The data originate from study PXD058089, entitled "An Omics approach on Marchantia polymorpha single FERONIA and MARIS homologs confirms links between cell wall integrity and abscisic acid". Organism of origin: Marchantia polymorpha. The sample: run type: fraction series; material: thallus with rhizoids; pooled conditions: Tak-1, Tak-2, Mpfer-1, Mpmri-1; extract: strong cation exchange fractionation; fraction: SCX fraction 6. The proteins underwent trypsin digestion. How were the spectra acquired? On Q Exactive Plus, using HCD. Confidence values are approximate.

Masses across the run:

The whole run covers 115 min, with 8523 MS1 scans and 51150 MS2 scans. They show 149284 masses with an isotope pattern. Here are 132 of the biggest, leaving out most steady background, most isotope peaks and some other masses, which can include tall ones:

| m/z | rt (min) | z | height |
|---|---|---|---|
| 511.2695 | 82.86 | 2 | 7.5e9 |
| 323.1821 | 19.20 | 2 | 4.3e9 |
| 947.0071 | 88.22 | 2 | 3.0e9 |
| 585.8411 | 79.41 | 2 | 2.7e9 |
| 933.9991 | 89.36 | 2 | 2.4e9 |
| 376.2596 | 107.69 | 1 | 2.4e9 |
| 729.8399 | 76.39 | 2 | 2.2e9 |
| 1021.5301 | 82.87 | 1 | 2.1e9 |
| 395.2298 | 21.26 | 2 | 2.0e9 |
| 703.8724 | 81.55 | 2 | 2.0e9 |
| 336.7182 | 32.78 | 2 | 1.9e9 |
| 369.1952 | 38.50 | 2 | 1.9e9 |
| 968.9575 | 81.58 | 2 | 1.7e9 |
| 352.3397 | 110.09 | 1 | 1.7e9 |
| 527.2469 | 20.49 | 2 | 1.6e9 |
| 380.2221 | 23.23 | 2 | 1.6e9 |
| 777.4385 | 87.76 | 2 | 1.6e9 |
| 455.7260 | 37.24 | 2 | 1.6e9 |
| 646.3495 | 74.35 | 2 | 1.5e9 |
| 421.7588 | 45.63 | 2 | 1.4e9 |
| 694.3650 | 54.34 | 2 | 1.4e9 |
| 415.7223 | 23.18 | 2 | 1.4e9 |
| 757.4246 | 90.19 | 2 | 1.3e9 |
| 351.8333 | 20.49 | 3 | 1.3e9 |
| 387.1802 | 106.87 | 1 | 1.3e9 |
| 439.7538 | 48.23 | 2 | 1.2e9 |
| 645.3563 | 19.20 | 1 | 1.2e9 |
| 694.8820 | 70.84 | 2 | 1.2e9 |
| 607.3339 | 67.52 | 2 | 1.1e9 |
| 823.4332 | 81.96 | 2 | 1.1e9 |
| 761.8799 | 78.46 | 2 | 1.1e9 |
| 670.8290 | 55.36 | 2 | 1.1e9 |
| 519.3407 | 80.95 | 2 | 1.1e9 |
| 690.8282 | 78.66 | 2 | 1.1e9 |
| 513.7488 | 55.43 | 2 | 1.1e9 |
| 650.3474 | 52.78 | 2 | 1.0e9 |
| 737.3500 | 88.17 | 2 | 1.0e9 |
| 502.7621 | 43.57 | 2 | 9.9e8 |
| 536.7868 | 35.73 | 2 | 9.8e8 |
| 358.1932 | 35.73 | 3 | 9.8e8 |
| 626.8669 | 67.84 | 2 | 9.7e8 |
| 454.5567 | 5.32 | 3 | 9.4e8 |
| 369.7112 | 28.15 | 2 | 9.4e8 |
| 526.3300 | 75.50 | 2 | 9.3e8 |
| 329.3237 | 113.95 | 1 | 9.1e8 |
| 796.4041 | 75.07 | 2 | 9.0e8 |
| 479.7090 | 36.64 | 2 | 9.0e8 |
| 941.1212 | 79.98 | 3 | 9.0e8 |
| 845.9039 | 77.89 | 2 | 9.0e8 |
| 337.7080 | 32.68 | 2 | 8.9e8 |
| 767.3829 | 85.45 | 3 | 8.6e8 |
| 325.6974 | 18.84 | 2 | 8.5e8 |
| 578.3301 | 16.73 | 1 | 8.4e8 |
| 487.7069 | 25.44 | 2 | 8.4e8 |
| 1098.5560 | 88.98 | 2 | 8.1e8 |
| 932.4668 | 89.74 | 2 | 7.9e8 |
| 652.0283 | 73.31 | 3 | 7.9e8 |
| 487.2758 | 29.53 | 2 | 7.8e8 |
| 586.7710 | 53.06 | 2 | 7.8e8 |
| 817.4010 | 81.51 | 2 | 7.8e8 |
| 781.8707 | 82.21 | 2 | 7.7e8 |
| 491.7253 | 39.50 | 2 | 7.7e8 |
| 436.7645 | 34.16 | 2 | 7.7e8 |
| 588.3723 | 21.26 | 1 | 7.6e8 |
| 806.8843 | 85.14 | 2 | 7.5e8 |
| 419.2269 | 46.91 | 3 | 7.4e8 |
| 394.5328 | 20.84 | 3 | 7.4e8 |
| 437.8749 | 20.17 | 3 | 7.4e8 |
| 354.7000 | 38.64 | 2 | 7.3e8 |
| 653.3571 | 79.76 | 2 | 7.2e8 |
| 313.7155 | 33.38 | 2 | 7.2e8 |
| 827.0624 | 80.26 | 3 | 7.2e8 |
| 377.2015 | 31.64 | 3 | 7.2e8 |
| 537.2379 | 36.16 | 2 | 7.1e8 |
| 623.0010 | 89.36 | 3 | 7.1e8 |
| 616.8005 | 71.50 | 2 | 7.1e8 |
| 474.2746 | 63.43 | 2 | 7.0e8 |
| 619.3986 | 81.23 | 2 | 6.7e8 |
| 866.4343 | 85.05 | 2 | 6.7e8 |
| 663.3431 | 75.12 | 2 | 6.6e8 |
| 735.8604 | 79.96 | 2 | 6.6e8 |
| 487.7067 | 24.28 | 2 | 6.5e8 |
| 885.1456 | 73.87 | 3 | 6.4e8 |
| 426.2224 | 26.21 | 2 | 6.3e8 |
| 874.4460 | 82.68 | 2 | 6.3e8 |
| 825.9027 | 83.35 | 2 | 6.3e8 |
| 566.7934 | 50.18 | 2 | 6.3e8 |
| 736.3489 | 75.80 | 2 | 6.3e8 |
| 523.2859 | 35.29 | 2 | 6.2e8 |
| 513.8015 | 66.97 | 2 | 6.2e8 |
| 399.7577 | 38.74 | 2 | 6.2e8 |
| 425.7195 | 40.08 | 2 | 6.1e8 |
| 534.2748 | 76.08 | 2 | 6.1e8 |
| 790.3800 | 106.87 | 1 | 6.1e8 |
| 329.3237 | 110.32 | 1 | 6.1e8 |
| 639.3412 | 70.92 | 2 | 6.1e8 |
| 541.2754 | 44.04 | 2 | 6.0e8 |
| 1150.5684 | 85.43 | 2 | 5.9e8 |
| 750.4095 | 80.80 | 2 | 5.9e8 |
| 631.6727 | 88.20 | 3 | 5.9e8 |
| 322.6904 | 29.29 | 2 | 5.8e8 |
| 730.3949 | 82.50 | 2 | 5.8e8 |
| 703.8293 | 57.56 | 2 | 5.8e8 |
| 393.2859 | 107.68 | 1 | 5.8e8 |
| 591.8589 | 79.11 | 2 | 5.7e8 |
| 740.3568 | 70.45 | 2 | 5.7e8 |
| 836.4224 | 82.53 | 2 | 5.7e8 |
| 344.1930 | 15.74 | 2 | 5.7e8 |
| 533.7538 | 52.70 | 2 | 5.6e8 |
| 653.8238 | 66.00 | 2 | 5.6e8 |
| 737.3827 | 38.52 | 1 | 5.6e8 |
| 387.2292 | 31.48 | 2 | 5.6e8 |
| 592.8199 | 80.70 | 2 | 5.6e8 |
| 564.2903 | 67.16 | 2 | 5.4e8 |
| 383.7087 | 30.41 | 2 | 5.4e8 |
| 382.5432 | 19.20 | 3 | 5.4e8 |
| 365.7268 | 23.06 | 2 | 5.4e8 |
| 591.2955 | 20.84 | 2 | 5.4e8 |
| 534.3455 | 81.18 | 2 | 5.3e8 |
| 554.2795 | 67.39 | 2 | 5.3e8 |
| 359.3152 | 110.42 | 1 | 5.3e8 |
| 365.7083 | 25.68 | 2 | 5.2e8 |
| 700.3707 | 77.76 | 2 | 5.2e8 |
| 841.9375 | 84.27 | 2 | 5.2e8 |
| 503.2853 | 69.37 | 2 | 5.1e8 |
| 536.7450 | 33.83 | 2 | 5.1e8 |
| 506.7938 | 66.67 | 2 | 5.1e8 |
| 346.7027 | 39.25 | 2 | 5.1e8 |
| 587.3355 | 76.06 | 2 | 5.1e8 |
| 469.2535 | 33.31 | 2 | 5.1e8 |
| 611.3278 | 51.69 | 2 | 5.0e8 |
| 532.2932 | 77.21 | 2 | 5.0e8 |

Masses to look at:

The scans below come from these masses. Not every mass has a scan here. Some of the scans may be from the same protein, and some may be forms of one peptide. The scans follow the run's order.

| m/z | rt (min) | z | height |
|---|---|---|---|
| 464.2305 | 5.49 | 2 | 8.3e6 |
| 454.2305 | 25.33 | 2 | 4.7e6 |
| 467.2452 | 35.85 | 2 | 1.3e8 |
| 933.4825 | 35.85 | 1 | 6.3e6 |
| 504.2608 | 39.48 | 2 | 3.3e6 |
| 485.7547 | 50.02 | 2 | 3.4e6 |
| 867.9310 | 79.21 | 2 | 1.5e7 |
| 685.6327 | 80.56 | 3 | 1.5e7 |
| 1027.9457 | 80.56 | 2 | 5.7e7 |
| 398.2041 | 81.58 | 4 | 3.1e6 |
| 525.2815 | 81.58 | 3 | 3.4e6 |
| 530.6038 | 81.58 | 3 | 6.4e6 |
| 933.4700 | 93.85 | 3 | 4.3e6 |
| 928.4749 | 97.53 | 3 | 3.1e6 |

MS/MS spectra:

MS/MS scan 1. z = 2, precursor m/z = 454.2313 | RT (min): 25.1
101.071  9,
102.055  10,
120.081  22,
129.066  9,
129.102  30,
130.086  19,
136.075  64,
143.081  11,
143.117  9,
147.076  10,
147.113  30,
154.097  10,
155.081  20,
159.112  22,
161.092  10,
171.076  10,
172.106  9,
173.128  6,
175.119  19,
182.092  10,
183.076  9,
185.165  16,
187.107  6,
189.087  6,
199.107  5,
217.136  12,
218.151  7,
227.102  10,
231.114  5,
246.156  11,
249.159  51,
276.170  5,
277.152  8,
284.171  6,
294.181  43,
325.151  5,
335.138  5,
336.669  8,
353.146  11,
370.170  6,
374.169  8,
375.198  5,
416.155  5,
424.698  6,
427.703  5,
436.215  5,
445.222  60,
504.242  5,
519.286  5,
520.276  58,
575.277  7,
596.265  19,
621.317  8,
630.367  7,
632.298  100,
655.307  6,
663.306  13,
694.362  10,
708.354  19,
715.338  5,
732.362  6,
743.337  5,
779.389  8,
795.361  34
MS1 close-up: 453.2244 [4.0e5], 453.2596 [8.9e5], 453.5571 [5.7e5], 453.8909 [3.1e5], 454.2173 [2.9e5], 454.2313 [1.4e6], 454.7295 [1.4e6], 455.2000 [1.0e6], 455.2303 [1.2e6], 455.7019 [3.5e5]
Possible peptides:
1) QASTPEFK (prob. 99%)
From: Serine hydroxymethyltransferase (AXG93_3384s1220, A0A176WEH5)
Labelled peaks:
101.071  9 "a1",
102.055  10 "imm(E)",
120.081  22 "imm(F)",
129.066  9 "none",
129.102  30 "y1-H2O",
130.086  19 "y1-NH3",
136.075  64 "none",
143.081  11 "none",
143.117  9 "none",
147.076  10 "none",
147.113  30 "y1",
154.097  10 "none",
155.081  20 "none",
159.112  22 "none",
161.092  10 "none",
171.076  10 "none",
172.106  9 "a2",
173.128  6 "none",
175.119  19 "none",
182.092  10 "b2-H2O",
183.076  9 "b2-NH3",
185.165  16 "none",
187.107  6 "none",
189.087  6 "none",
199.107  5 "none",
217.136  12 "none",
218.151  7 "none",
227.102  10 "none",
231.114  5 "none",
246.156  11 "none",
249.159  51 "none",
276.170  5 "y2-H2O",
277.152  8 "y2-NH3",
284.171  6 "none",
294.181  43 "y2",
325.151  5 "none",
335.138  5 "none",
336.669  8 "none",
353.146  11 "none",
370.170  6 "b4-H2O",
374.169  8 "int PEF",
375.198  5 "none",
416.155  5 "none",
424.698  6 "none",
427.703  5 "none",
436.215  5 "none",
445.222  60 "prec-H2O++",
504.242  5 "none",
519.286  5 "none",
520.276  58 "y4",
575.277  7 "none",
596.265  19 "b6-H2O",
621.317  8 "y5",
630.367  7 "none",
632.298  100 "none",
655.307  6 "none",
663.306  13 "none",
694.362  10 "none",
708.354  19 "y6",
715.338  5 "none",
732.362  6 "none",
743.337  5 "b7-H2O",
779.389  8 "y7",
795.361  34 "none"

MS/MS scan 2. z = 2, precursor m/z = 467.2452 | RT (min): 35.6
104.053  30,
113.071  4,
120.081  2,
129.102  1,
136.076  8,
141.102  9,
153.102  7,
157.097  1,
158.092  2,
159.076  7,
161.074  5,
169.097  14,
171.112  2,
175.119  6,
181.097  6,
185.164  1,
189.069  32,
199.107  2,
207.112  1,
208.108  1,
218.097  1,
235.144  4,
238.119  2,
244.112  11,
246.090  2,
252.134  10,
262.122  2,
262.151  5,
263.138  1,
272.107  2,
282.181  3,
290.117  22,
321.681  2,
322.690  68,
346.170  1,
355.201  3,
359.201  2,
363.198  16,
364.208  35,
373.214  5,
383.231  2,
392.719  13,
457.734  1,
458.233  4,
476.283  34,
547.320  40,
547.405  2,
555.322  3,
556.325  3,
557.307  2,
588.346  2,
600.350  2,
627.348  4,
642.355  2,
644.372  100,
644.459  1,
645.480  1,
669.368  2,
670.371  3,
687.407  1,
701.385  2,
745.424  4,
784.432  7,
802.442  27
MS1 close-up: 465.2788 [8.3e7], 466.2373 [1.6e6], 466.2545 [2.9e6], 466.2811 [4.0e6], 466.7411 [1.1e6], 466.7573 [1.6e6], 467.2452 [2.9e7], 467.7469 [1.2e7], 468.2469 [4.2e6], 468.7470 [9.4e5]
Possible peptides:
1) MGTPALTSR (prob. 99%)
From: Serine hydroxymethyltransferase (AXG93_3384s1220, A0A176WEH5)
Labelled peaks:
104.053  30 "imm(M)",
113.071  4 "none",
120.081  2 "none",
129.102  1 "none",
136.076  8 "none",
141.102  9 "int PA-CO",
153.102  7 "none",
157.097  1 "none",
158.092  2 "y1-NH3",
159.076  7 "int GT",
161.074  5 "a2",
169.097  14 "int PA",
171.112  2 "int TP-CO",
175.119  6 "y1",
181.097  6 "int TP-H2O",
185.164  1 "none",
189.069  32 "b2",
199.107  2 "int TP",
207.112  1 "none",
208.108  1 "none",
218.097  1 "none",
235.144  4 "none",
238.119  2 "none",
244.112  11 "none",
246.090  2 "none",
252.134  10 "none",
262.122  2 "a3",
262.151  5 "y2",
263.138  1 "none",
272.107  2 "b3-H2O",
282.181  3 "int PAL",
290.117  22 "b3",
321.681  2 "none",
322.690  68 "y6++",
346.170  1 "y3-NH3",
355.201  3 "none",
359.201  2 "none",
363.198  16 "y3",
364.208  35 "y7-H2O++",
373.214  5 "y7++",
383.231  2 "int TPAL",
392.719  13 "y8-H2O++",
457.734  1 "none",
458.233  4 "none",
476.283  34 "y4",
547.320  40 "y5",
547.405  2 "none",
555.322  3 "none",
556.325  3 "none",
557.307  2 "none",
588.346  2 "none",
600.350  2 "none",
627.348  4 "y6-NH3",
642.355  2 "none",
644.372  100 "y6",
644.459  1 "none",
645.480  1 "none",
669.368  2 "none",
670.371  3 "none",
687.407  1 "none",
701.385  2 "none",
745.424  4 "y7",
784.432  7 "y8-H2O",
802.442  27 "y8"

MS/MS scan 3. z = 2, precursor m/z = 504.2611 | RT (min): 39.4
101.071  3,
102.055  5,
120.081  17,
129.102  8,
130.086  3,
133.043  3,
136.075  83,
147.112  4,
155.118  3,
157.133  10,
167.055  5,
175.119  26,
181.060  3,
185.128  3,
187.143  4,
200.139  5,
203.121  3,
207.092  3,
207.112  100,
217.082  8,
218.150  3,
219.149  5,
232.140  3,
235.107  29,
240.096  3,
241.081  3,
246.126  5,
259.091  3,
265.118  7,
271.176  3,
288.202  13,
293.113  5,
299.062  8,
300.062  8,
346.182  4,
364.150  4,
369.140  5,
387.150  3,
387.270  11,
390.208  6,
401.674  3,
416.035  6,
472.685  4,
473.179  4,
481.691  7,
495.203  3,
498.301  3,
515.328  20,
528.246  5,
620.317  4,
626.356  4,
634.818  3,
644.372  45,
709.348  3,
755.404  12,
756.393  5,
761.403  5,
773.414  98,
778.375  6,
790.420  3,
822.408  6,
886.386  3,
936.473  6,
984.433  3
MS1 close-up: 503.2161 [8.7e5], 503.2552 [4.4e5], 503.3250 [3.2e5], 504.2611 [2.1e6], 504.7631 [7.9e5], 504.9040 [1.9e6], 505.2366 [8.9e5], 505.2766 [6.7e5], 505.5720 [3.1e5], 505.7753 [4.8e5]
Possible peptides:
1) AYQ(deam)EQVLR (prob. 99%)
From: Serine hydroxymethyltransferase (AXG93_3384s1220, A0A176WEH5)
Labelled peaks:
101.071  3 "imm(Q)",
102.055  5 "imm(E)",
120.081  17 "none",
129.102  8 "none",
130.086  3 "none",
133.043  3 "none",
136.075  83 "imm(Y)",
147.112  4 "none",
155.118  3 "none",
157.133  10 "none",
167.055  5 "none",
175.119  26 "y1",
181.060  3 "none",
185.128  3 "none",
187.143  4 "none",
200.139  5 "none",
203.121  3 "none",
207.092  3 "none",
207.112  100 "a2",
217.082  8 "none",
218.150  3 "none",
219.149  5 "none",
232.140  3 "none",
235.107  29 "b2",
240.096  3 "none",
241.081  3 "int Q(deam)E-H2O",
246.126  5 "none",
259.091  3 "int Q(deam)E",
265.118  7 "int YQ(deam)-CO",
271.176  3 "y2-NH3",
288.202  13 "y2",
293.113  5 "int YQ(deam)",
299.062  8 "none",
300.062  8 "none",
346.182  4 "none",
364.150  4 "b3",
369.140  5 "int Q(deam)EQ-H2O",
387.150  3 "int Q(deam)EQ",
387.270  11 "y3",
390.208  6 "none",
401.674  3 "none",
416.035  6 "none",
472.685  4 "none",
473.179  4 "none",
481.691  7 "none",
495.203  3 "none",
498.301  3 "y4-NH3",
515.328  20 "y4",
528.246  5 "none",
620.317  4 "none",
626.356  4 "y5-H2O",
634.818  3 "none",
644.372  45 "y5",
709.348  3 "none",
755.404  12 "y6-H2O",
756.393  5 "y6-NH3",
761.403  5 "none",
773.414  98 "y6",
778.375  6 "none",
790.420  3 "none",
822.408  6 "none",
886.386  3 "none",
936.473  6 "y7",
984.433  3 "none"

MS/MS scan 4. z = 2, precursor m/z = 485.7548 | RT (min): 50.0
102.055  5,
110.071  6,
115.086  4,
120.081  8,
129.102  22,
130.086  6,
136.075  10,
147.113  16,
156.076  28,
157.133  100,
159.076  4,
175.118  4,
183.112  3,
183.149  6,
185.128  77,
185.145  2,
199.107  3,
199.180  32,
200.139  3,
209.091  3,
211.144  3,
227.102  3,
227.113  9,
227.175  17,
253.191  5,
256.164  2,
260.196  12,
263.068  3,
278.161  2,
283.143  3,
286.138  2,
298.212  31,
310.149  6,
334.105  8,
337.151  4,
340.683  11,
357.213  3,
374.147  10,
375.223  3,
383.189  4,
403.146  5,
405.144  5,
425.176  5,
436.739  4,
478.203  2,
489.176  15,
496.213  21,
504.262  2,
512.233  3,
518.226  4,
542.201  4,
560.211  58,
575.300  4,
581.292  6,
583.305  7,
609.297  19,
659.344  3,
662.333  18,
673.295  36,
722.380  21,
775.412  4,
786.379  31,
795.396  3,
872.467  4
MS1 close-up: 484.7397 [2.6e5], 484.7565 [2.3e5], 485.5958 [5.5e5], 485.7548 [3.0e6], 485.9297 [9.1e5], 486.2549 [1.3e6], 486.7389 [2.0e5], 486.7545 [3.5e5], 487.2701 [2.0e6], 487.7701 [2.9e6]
Possible peptides:
1) AILLADM(ox)AH (prob. 99%)
From: Serine hydroxymethyltransferase (AXG93_3384s1220, A0A176WEH5)
Labelled peaks:
102.055  5 "none",
110.071  6 "imm(H)",
115.086  4 "none",
120.081  8 "none",
129.102  22 "none",
130.086  6 "none",
136.075  10 "none",
147.113  16 "none",
156.076  28 "y1",
157.133  100 "a2",
159.076  4 "none",
175.118  4 "none",
183.112  3 "none",
183.149  6 "none",
185.128  77 "b2",
185.145  2 "none",
199.107  3 "none",
199.180  32 "int IL-CO",
200.139  3 "none",
209.091  3 "none",
211.144  3 "none",
227.102  3 "none",
227.113  9 "y2",
227.175  17 "int IL",
253.191  5 "none",
256.164  2 "none",
260.196  12 "none",
263.068  3 "int DM(ox)",
278.161  2 "none",
283.143  3 "none",
286.138  2 "none",
298.212  31 "b3",
310.149  6 "y3-CH4SO",
334.105  8 "int ADM(ox)",
337.151  4 "y6++",
340.683  11 "none",
357.213  3 "none",
374.147  10 "y3",
375.223  3 "none",
383.189  4 "none",
403.146  5 "none",
405.144  5 "int ADM(ox)A",
425.176  5 "y4-CH4SO",
436.739  4 "none",
478.203  2 "none",
489.176  15 "y4",
496.213  21 "y5-CH4SO",
504.262  2 "none",
512.233  3 "none",
518.226  4 "none",
542.201  4 "y5-H2O",
560.211  58 "y5",
575.300  4 "none",
581.292  6 "none",
583.305  7 "none",
609.297  19 "y6-CH4SO",
659.344  3 "none",
662.333  18 "none",
673.295  36 "y6",
722.380  21 "y7-CH4SO",
775.412  4 "none",
786.379  31 "y7",
795.396  3 "none",
872.467  4 "none"

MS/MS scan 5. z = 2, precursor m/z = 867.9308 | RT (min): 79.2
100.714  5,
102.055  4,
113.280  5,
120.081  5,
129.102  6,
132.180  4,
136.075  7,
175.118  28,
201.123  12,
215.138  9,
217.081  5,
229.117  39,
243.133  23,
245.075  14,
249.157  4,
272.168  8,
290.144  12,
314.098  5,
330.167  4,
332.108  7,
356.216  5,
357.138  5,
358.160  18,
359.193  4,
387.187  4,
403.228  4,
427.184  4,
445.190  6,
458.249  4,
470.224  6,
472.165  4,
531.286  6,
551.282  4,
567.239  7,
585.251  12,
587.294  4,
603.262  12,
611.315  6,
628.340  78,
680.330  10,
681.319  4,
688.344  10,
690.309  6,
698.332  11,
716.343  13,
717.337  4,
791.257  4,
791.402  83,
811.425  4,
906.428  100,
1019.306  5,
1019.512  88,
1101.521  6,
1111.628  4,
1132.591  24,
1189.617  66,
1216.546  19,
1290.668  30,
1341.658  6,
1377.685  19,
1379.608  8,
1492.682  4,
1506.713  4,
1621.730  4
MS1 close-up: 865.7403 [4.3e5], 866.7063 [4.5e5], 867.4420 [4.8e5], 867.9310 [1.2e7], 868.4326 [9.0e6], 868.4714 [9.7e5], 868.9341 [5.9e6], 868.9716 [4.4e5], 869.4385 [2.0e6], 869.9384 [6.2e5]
Possible peptides:
1) LDESTGLIDYPQIDR (prob. 99%)
From: Serine hydroxymethyltransferase (AXG93_3384s1220, A0A176WEH5)
Labelled peaks:
100.714  5 "none",
102.055  4 "imm(E)",
113.280  5 "none",
120.081  5 "none",
129.102  6 "none",
132.180  4 "none",
136.075  7 "imm(Y)",
175.118  28 "y1",
201.123  12 "a2",
215.138  9 "none",
217.081  5 "int ES",
229.117  39 "b2",
243.133  23 "none",
245.075  14 "int DE",
249.157  4 "none",
272.168  8 "none",
290.144  12 "y2",
314.098  5 "int DES-H2O",
330.167  4 "a3",
332.108  7 "int DES",
356.216  5 "none",
357.138  5 "none",
358.160  18 "b3",
359.193  4 "int STGL",
387.187  4 "none",
403.228  4 "y3",
427.184  4 "b4-H2O",
445.190  6 "b4",
458.249  4 "none",
470.224  6 "none",
472.165  4 "none",
531.286  6 "y4",
551.282  4 "none",
567.239  7 "none",
585.251  12 "b6-H2O",
587.294  4 "none",
603.262  12 "b6",
611.315  6 "y5-NH3",
628.340  78 "y5",
680.330  10 "none",
681.319  4 "none",
688.344  10 "a7",
690.309  6 "none",
698.332  11 "b7-H2O",
716.343  13 "b7",
717.337  4 "none",
791.257  4 "none",
791.402  83 "y6",
811.425  4 "none",
906.428  100 "y7",
1019.306  5 "none",
1019.512  88 "y8",
1101.521  6 "none",
1111.628  4 "none",
1132.591  24 "y9",
1189.617  66 "y10",
1216.546  19 "none",
1290.668  30 "y11",
1341.658  6 "none",
1377.685  19 "y12",
1379.608  8 "none",
1492.682  4 "none",
1506.713  4 "none",
1621.730  4 "none"

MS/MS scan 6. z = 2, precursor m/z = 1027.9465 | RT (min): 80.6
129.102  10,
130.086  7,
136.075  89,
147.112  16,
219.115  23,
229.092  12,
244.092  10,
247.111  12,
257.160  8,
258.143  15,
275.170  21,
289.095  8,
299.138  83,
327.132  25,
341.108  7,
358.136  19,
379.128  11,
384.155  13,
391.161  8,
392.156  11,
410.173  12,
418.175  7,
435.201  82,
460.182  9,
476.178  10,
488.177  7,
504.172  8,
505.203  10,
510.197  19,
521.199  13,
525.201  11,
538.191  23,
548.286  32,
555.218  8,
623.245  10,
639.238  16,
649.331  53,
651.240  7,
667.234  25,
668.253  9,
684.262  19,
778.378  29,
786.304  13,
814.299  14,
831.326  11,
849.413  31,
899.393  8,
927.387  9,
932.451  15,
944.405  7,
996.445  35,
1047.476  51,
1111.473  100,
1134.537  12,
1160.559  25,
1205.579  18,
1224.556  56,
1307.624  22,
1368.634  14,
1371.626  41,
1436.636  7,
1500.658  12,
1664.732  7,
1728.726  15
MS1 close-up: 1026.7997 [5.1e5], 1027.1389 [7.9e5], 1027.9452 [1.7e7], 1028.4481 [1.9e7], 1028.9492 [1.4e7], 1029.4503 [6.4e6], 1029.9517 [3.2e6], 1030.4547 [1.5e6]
Possible peptides:
1) YYGGNEFIDM(ox)AETLC(cam)QK (prob. 99%)
From: Serine hydroxymethyltransferase (AXG93_3384s1220, A0A176WEH5)
Labelled peaks:
129.102  10 "y1-H2O",
130.086  7 "y1-NH3",
136.075  89 "imm(Y)",
147.112  16 "y1",
219.115  23 "none",
229.092  12 "int GGN",
244.092  10 "int NE",
247.111  12 "none",
257.160  8 "y2-H2O",
258.143  15 "y2-NH3",
275.170  21 "y2",
289.095  8 "int C(cam)Q",
299.138  83 "a2",
327.132  25 "b2",
341.108  7 "none",
358.136  19 "int GGNE",
379.128  11 "none",
384.155  13 "b3",
391.161  8 "int NEF",
392.156  11 "int YGGN",
410.173  12 "none",
418.175  7 "y3-NH3",
435.201  82 "y3",
460.182  9 "none",
476.178  10 "none",
488.177  7 "none",
504.172  8 "none",
505.203  10 "none",
510.197  19 "none",
521.199  13 "none",
525.201  11 "none",
538.191  23 "b5-NH3",
548.286  32 "y4",
555.218  8 "b5",
623.245  10 "none",
639.238  16 "none",
649.331  53 "y5",
651.240  7 "none",
667.234  25 "b6-NH3",
668.253  9 "none",
684.262  19 "b6",
778.378  29 "y6",
786.304  13 "none",
814.299  14 "b7-NH3",
831.326  11 "b7",
849.413  31 "y7",
899.393  8 "none",
927.387  9 "b8-NH3",
932.451  15 "y8-CH4SO",
944.405  7 "b8",
996.445  35 "y8",
1047.476  51 "y9-CH4SO",
1111.473  100 "y9",
1134.537  12 "none",
1160.559  25 "y10-CH4SO",
1205.579  18 "none",
1224.556  56 "y10",
1307.624  22 "y11-CH4SO",
1368.634  14 "none",
1371.626  41 "y11",
1436.636  7 "none",
1500.658  12 "y12",
1664.732  7 "none",
1728.726  15 "none"

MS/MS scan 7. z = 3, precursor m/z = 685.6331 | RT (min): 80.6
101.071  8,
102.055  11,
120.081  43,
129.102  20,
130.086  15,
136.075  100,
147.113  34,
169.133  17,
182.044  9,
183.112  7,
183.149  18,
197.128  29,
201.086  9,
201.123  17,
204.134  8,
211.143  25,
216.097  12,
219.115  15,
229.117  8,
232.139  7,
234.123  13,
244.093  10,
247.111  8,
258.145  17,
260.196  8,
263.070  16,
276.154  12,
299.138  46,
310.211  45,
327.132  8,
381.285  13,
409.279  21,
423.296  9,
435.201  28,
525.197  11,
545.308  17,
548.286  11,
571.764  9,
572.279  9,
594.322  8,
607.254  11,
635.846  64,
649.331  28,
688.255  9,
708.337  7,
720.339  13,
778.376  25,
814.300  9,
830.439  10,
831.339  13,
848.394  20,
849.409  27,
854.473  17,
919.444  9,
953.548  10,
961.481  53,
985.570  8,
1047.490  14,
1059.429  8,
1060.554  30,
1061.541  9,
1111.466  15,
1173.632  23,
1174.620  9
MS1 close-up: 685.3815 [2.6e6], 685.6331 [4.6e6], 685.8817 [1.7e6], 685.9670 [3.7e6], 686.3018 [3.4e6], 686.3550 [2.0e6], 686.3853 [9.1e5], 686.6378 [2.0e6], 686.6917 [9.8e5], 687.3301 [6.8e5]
Same neutral mass as scan 6, at another charge and at about the same time. The peaks in common include scan 6's b7, y1, y3, y4, y5, y6, y7 and y9.
Possible peptides:
1) YYGGNEFIDM(ox)AETLC(cam)QK (prob. 99%)
From: Serine hydroxymethyltransferase (AXG93_3384s1220, A0A176WEH5)
Labelled peaks:
101.071  8 "imm(Q)",
102.055  11 "imm(E)",
120.081  43 "imm(F)",
129.102  20 "y1-H2O",
130.086  15 "y1-NH3",
136.075  100 "imm(Y)",
147.113  34 "y1",
169.133  17 "none",
182.044  9 "none",
183.112  7 "none",
183.149  18 "none",
197.128  29 "none",
201.086  9 "none",
201.123  17 "none",
204.134  8 "none",
211.143  25 "none",
216.097  12 "none",
219.115  15 "none",
229.117  8 "none",
232.139  7 "none",
234.123  13 "none",
244.093  10 "none",
247.111  8 "none",
258.145  17 "y2-NH3",
260.196  8 "none",
263.070  16 "none",
276.154  12 "none",
299.138  46 "a2",
310.211  45 "none",
327.132  8 "b2",
381.285  13 "none",
409.279  21 "none",
423.296  9 "none",
435.201  28 "y3",
525.197  11 "none",
545.308  17 "none",
548.286  11 "y4",
571.764  9 "none",
572.279  9 "none",
594.322  8 "none",
607.254  11 "none",
635.846  64 "none",
649.331  28 "y5",
688.255  9 "none",
708.337  7 "none",
720.339  13 "none",
778.376  25 "y6",
814.300  9 "b7-NH3",
830.439  10 "none",
831.339  13 "b7",
848.394  20 "none",
849.409  27 "y7",
854.473  17 "none",
919.444  9 "none",
953.548  10 "none",
961.481  53 "none",
985.570  8 "none",
1047.490  14 "none",
1059.429  8 "b9",
1060.554  30 "none",
1061.541  9 "none",
1111.466  15 "y9",
1173.632  23 "none",
1174.620  9 "none"

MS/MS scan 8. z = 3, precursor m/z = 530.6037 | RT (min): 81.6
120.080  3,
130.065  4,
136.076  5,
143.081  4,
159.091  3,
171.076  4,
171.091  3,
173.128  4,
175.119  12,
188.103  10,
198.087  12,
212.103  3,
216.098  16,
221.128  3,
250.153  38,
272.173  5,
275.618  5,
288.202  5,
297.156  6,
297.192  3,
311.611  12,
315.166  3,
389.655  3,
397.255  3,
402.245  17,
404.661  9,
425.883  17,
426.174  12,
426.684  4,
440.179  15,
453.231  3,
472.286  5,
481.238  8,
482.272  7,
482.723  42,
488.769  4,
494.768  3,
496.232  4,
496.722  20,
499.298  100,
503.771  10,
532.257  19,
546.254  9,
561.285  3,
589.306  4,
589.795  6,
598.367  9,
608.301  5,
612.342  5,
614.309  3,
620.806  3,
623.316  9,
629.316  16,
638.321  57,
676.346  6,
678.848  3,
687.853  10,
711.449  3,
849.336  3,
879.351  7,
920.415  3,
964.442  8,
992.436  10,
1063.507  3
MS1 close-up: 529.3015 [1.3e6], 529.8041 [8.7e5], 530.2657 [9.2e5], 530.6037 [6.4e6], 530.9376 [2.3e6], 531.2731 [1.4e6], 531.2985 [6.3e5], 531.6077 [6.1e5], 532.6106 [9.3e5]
Possible peptides:
1) NTVPGDVSALVPGGIR with a calcium ion in place of two protons (+37.947 Da) (unlocalised) (prob. 90%)
From: Serine hydroxymethyltransferase (AXG93_3384s1220, A0A176WEH5)
Labelled peaks:
120.080  3 "none",
130.065  4 "none",
136.076  5 "none",
143.081  4 "none",
159.091  3 "none",
171.076  4 "none",
171.091  3 "none",
173.128  4 "none",
175.119  12 "y1",
188.103  10 "a2",
198.087  12 "b2-H2O",
212.103  3 "int PGG",
216.098  16 "b2",
221.128  3 "none",
250.153  38 "y5++",
272.173  5 "none",
275.618  5 "none",
288.202  5 "y2",
297.156  6 "b3-H2O",
297.192  3 "none",
311.611  12 "none",
315.166  3 "b3",
389.655  3 "none",
397.255  3 "none",
402.245  17 "y4",
404.661  9 "none",
425.883  17 "y13+++",
426.174  12 "none",
426.684  4 "none",
440.179  15 "none",
453.231  3 "none",
472.286  5 "none",
481.238  8 "none",
482.272  7 "y5-NH3",
482.723  42 "none",
488.769  4 "none",
494.768  3 "none",
496.232  4 "none",
496.722  20 "none",
499.298  100 "y5",
503.771  10 "none",
532.257  19 "none",
546.254  9 "none",
561.285  3 "y11++",
589.306  4 "none",
589.795  6 "y12++",
598.367  9 "y6",
608.301  5 "none",
612.342  5 "none",
614.309  3 "none",
620.806  3 "none",
623.316  9 "none",
629.316  16 "y13-H2O++",
638.321  57 "y13++",
676.346  6 "none",
678.848  3 "y14-H2O++",
687.853  10 "y14++",
711.449  3 "y7",
849.336  3 "none",
879.351  7 "b9",
920.415  3 "none",
964.442  8 "a10",
992.436  10 "b10",
1063.507  3 "none"

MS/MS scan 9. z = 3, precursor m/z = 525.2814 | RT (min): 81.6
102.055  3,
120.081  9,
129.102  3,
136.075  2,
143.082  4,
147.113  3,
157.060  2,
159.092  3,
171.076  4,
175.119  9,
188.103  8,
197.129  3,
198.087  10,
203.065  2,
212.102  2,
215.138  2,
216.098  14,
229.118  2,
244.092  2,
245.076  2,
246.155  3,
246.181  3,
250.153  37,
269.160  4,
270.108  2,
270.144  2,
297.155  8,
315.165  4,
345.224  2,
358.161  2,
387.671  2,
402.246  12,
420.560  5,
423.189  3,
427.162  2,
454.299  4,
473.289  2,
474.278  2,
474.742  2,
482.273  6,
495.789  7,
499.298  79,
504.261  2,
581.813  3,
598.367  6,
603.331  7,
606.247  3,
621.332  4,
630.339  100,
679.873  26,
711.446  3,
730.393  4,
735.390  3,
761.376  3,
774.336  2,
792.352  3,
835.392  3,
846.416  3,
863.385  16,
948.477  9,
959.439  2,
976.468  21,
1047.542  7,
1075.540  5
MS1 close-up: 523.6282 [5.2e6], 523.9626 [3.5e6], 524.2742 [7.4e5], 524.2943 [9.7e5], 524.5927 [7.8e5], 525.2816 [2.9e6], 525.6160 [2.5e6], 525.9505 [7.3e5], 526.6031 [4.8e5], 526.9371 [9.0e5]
Against scan 8, the neutral mass is about 15.97 Da lighter. The peaks in common include scan 8's b2, b3, y1, y4, y5, y5++, y6 and y7. Moved by the same mass, divided by the ion's charge: that scan's b9 to 863.385, b10 to 976.468, y12++ to 581.813, y13++ to 630.339, y13+++ to 420.560.
Possible peptides:
1) NTVPGDVSALVPGGIR and a sodium ion in place of a proton (+21.982 Da), position not fixed by the fragments (prob. 90%)
From: Serine hydroxymethyltransferase (AXG93_3384s1220, A0A176WEH5)
Labelled peaks:
102.055  3 "none",
120.081  9 "none",
129.102  3 "none",
136.075  2 "none",
143.082  4 "none",
147.113  3 "none",
157.060  2 "none",
159.092  3 "none",
171.076  4 "none",
175.119  9 "y1",
188.103  8 "a2",
197.129  3 "int VP",
198.087  10 "b2-H2O",
203.065  2 "none",
212.102  2 "int PGG",
215.138  2 "none",
216.098  14 "b2",
229.118  2 "none",
244.092  2 "none",
245.076  2 "none",
246.155  3 "none",
246.181  3 "none",
250.153  37 "y5++",
269.160  4 "none",
270.108  2 "none",
270.144  2 "none",
297.155  8 "b3-H2O",
315.165  4 "b3",
345.224  2 "y3",
358.161  2 "none",
387.671  2 "none",
402.246  12 "y4",
420.560  5 "y13+++",
423.189  3 "none",
427.162  2 "none",
454.299  4 "none",
473.289  2 "none",
474.278  2 "none",
474.742  2 "none",
482.273  6 "y5-NH3",
495.789  7 "none",
499.298  79 "y5",
504.261  2 "none",
581.813  3 "y12++",
598.367  6 "y6",
603.331  7 "none",
606.247  3 "b6",
621.332  4 "y13-H2O++",
630.339  100 "y13++",
679.873  26 "y14++",
711.446  3 "y7",
730.393  4 "y15++",
735.390  3 "none",
761.376  3 "none",
774.336  2 "b8-H2O",
792.352  3 "b8",
835.392  3 "a9",
846.416  3 "none",
863.385  16 "b9",
948.477  9 "a10",
959.439  2 "b10-NH3",
976.468  21 "b10",
1047.542  7 "a11",
1075.540  5 "b11"

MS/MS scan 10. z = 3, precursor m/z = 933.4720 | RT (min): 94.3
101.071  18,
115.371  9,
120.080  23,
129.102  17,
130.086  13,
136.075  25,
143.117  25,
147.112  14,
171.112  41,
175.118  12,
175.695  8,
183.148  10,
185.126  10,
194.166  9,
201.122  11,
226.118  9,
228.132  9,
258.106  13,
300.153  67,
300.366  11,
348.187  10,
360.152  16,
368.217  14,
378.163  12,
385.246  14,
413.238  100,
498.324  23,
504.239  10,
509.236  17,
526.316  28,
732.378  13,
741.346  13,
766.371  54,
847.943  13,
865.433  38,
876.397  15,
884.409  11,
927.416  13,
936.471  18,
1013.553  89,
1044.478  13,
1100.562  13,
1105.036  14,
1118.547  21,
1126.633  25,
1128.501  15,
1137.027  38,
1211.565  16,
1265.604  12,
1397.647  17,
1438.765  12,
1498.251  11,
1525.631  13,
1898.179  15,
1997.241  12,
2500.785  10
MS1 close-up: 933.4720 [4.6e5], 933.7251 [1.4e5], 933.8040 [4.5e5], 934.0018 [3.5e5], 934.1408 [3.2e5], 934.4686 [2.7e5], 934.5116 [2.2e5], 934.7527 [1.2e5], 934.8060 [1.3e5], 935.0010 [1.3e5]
Possible peptides:
1) GLELIPSENFTSLSVM(ox)QAVGSIM(ox)TNK (prob. 90%)
From: Serine hydroxymethyltransferase (AXG93_3384s1220, A0A176WEH5)
Labelled peaks:
101.071  18 "imm(Q)",
115.371  9 "none",
120.080  23 "imm(F)",
129.102  17 "y1-H2O",
130.086  13 "y1-NH3",
136.075  25 "none",
143.117  25 "a2",
147.112  14 "y1",
171.112  41 "b2",
175.118  12 "none",
175.695  8 "none",
183.148  10 "none",
185.126  10 "none",
194.166  9 "none",
201.122  11 "int SL",
226.118  9 "none",
228.132  9 "int AVG",
258.106  13 "none",
300.153  67 "b3",
300.366  11 "none",
348.187  10 "none",
360.152  16 "none",
368.217  14 "none",
378.163  12 "none",
385.246  14 "none",
413.238  100 "b4",
498.324  23 "a5",
504.239  10 "none",
509.236  17 "y4",
526.316  28 "b5",
732.378  13 "none",
741.346  13 "none",
766.371  54 "y7",
847.943  13 "none",
865.433  38 "y8",
876.397  15 "none",
884.409  11 "none",
927.416  13 "none",
936.471  18 "y9",
1013.553  89 "none",
1044.478  13 "none",
1100.562  13 "b10",
1105.036  14 "y21-CH4SO++",
1118.547  21 "none",
1126.633  25 "none",
1128.501  15 "none",
1137.027  38 "y21++",
1211.565  16 "y11",
1265.604  12 "none",
1397.647  17 "y13",
1438.765  12 "none",
1498.251  11 "none",
1525.631  13 "none",
1898.179  15 "none",
1997.241  12 "none",
2500.785  10 "none"

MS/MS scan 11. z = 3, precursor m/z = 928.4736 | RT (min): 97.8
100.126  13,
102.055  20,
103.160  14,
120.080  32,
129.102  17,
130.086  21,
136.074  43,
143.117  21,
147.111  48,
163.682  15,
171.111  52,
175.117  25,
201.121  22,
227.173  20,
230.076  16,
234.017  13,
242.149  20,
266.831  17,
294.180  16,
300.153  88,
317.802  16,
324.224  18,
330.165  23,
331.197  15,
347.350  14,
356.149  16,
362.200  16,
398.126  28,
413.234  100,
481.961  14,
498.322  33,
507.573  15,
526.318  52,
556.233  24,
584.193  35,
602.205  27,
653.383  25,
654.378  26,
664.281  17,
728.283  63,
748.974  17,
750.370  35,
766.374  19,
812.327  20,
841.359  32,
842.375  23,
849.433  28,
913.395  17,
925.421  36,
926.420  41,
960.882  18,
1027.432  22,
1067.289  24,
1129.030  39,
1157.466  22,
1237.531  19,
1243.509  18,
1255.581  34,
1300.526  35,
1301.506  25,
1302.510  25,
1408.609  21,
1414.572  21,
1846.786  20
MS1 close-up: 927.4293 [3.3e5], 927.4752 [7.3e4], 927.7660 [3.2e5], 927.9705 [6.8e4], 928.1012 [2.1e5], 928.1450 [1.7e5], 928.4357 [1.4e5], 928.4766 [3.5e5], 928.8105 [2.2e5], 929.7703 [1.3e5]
Possible peptides:
1) GLELIPSENFTSLSVM(ox)QAVGSIMTNK at M+1 (prob. 90%)
From: Serine hydroxymethyltransferase (AXG93_3384s1220, A0A176WEH5)
Labelled peaks:
100.126  13 "none",
102.055  20 "imm(E)",
103.160  14 "none",
120.080  32 "imm(F)",
129.102  17 "y1-H2O",
130.086  21 "y1-NH3",
136.074  43 "none",
143.117  21 "a2",
147.111  48 "y1",
163.682  15 "none",
171.111  52 "b2",
175.117  25 "none",
201.121  22 "none",
227.173  20 "none",
230.076  16 "none",
234.017  13 "none",
242.149  20 "none",
266.831  17 "none",
294.180  16 "none",
300.153  88 "b3",
317.802  16 "none",
324.224  18 "int LIP",
330.165  23 "none",
331.197  15 "none",
347.350  14 "none",
356.149  16 "none",
362.200  16 "y3",
398.126  28 "none",
413.234  100 "b4",
481.961  14 "none",
498.322  33 "a5",
507.573  15 "none",
526.318  52 "b5",
556.233  24 "none",
584.193  35 "none",
602.205  27 "none",
653.383  25 "none",
654.378  26 "none",
664.281  17 "none",
728.283  63 "none",
748.974  17 "none",
750.370  35 "y7",
766.374  19 "none",
812.327  20 "none",
841.359  32 "none",
842.375  23 "none",
849.433  28 "y8",
913.395  17 "none",
925.421  36 "none",
926.420  41 "none",
960.882  18 "none",
1027.432  22 "none",
1067.289  24 "none",
1129.030  39 "y21++",
1157.466  22 "none",
1237.531  19 "none",
1243.509  18 "none",
1255.581  34 "none",
1300.526  35 "none",
1301.506  25 "none",
1302.510  25 "none",
1408.609  21 "none",
1414.572  21 "none",
1846.786  20 "none"

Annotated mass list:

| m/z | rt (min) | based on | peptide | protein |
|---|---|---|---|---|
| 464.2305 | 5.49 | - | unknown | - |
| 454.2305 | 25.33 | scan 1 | QASTPEFK | Serine hydroxymethyltransferase (A0A176WEH5) |
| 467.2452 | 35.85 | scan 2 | MGTPALTSR | Serine hydroxymethyltransferase (A0A176WEH5) |
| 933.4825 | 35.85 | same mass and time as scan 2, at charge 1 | MGTPALTSR | Serine hydroxymethyltransferase (A0A176WEH5) |
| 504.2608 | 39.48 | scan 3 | AYQ(deam)EQVLR | Serine hydroxymethyltransferase (A0A176WEH5) |
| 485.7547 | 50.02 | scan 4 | AILLADM(ox)AH | Serine hydroxymethyltransferase (A0A176WEH5) |
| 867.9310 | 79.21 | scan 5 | LDESTGLIDYPQIDR | Serine hydroxymethyltransferase (A0A176WEH5) |
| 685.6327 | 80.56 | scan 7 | YYGGNEFIDM(ox)AETLC(cam)QK | Serine hydroxymethyltransferase (A0A176WEH5) |
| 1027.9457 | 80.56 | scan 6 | YYGGNEFIDM(ox)AETLC(cam)QK | Serine hydroxymethyltransferase (A0A176WEH5) |
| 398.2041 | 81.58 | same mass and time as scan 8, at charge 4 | NTVPGDVSALVPGGIR, carrying a calcium ion in place of two protons (+37.947 Da) at an undetermined site | Serine hydroxymethyltransferase (A0A176WEH5) |
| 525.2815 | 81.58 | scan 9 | NTVPGDVSALVPGGIR plus a sodium ion in place of a proton (+21.982 Da), site not determined | Serine hydroxymethyltransferase (A0A176WEH5) |
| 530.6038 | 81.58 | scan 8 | NTVPGDVSALVPGGIR with a calcium ion in place of two protons (+37.947 Da); the site is not settled | Serine hydroxymethyltransferase (A0A176WEH5) |
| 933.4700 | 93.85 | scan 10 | GLELIPSENFTSLSVM(ox)QAVGSIM(ox)TNK | Serine hydroxymethyltransferase (A0A176WEH5) |
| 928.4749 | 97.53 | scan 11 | GLELIPSENFTSLSVM(ox)QAVGSIMTNK at M+1 | Serine hydroxymethyltransferase (A0A176WEH5) |

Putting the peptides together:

- Scans 1, 2, 3, 4, 5, 6, 7, 8, 9, 10 and 11: 8 peptides of Serine hydroxymethyltransferase (AXG93_3384s1220, A0A176WEH5). These scans cover residues 83-108, 118-134, 210-224, 259-267, 353-368 and 422-446 of its 524 residues.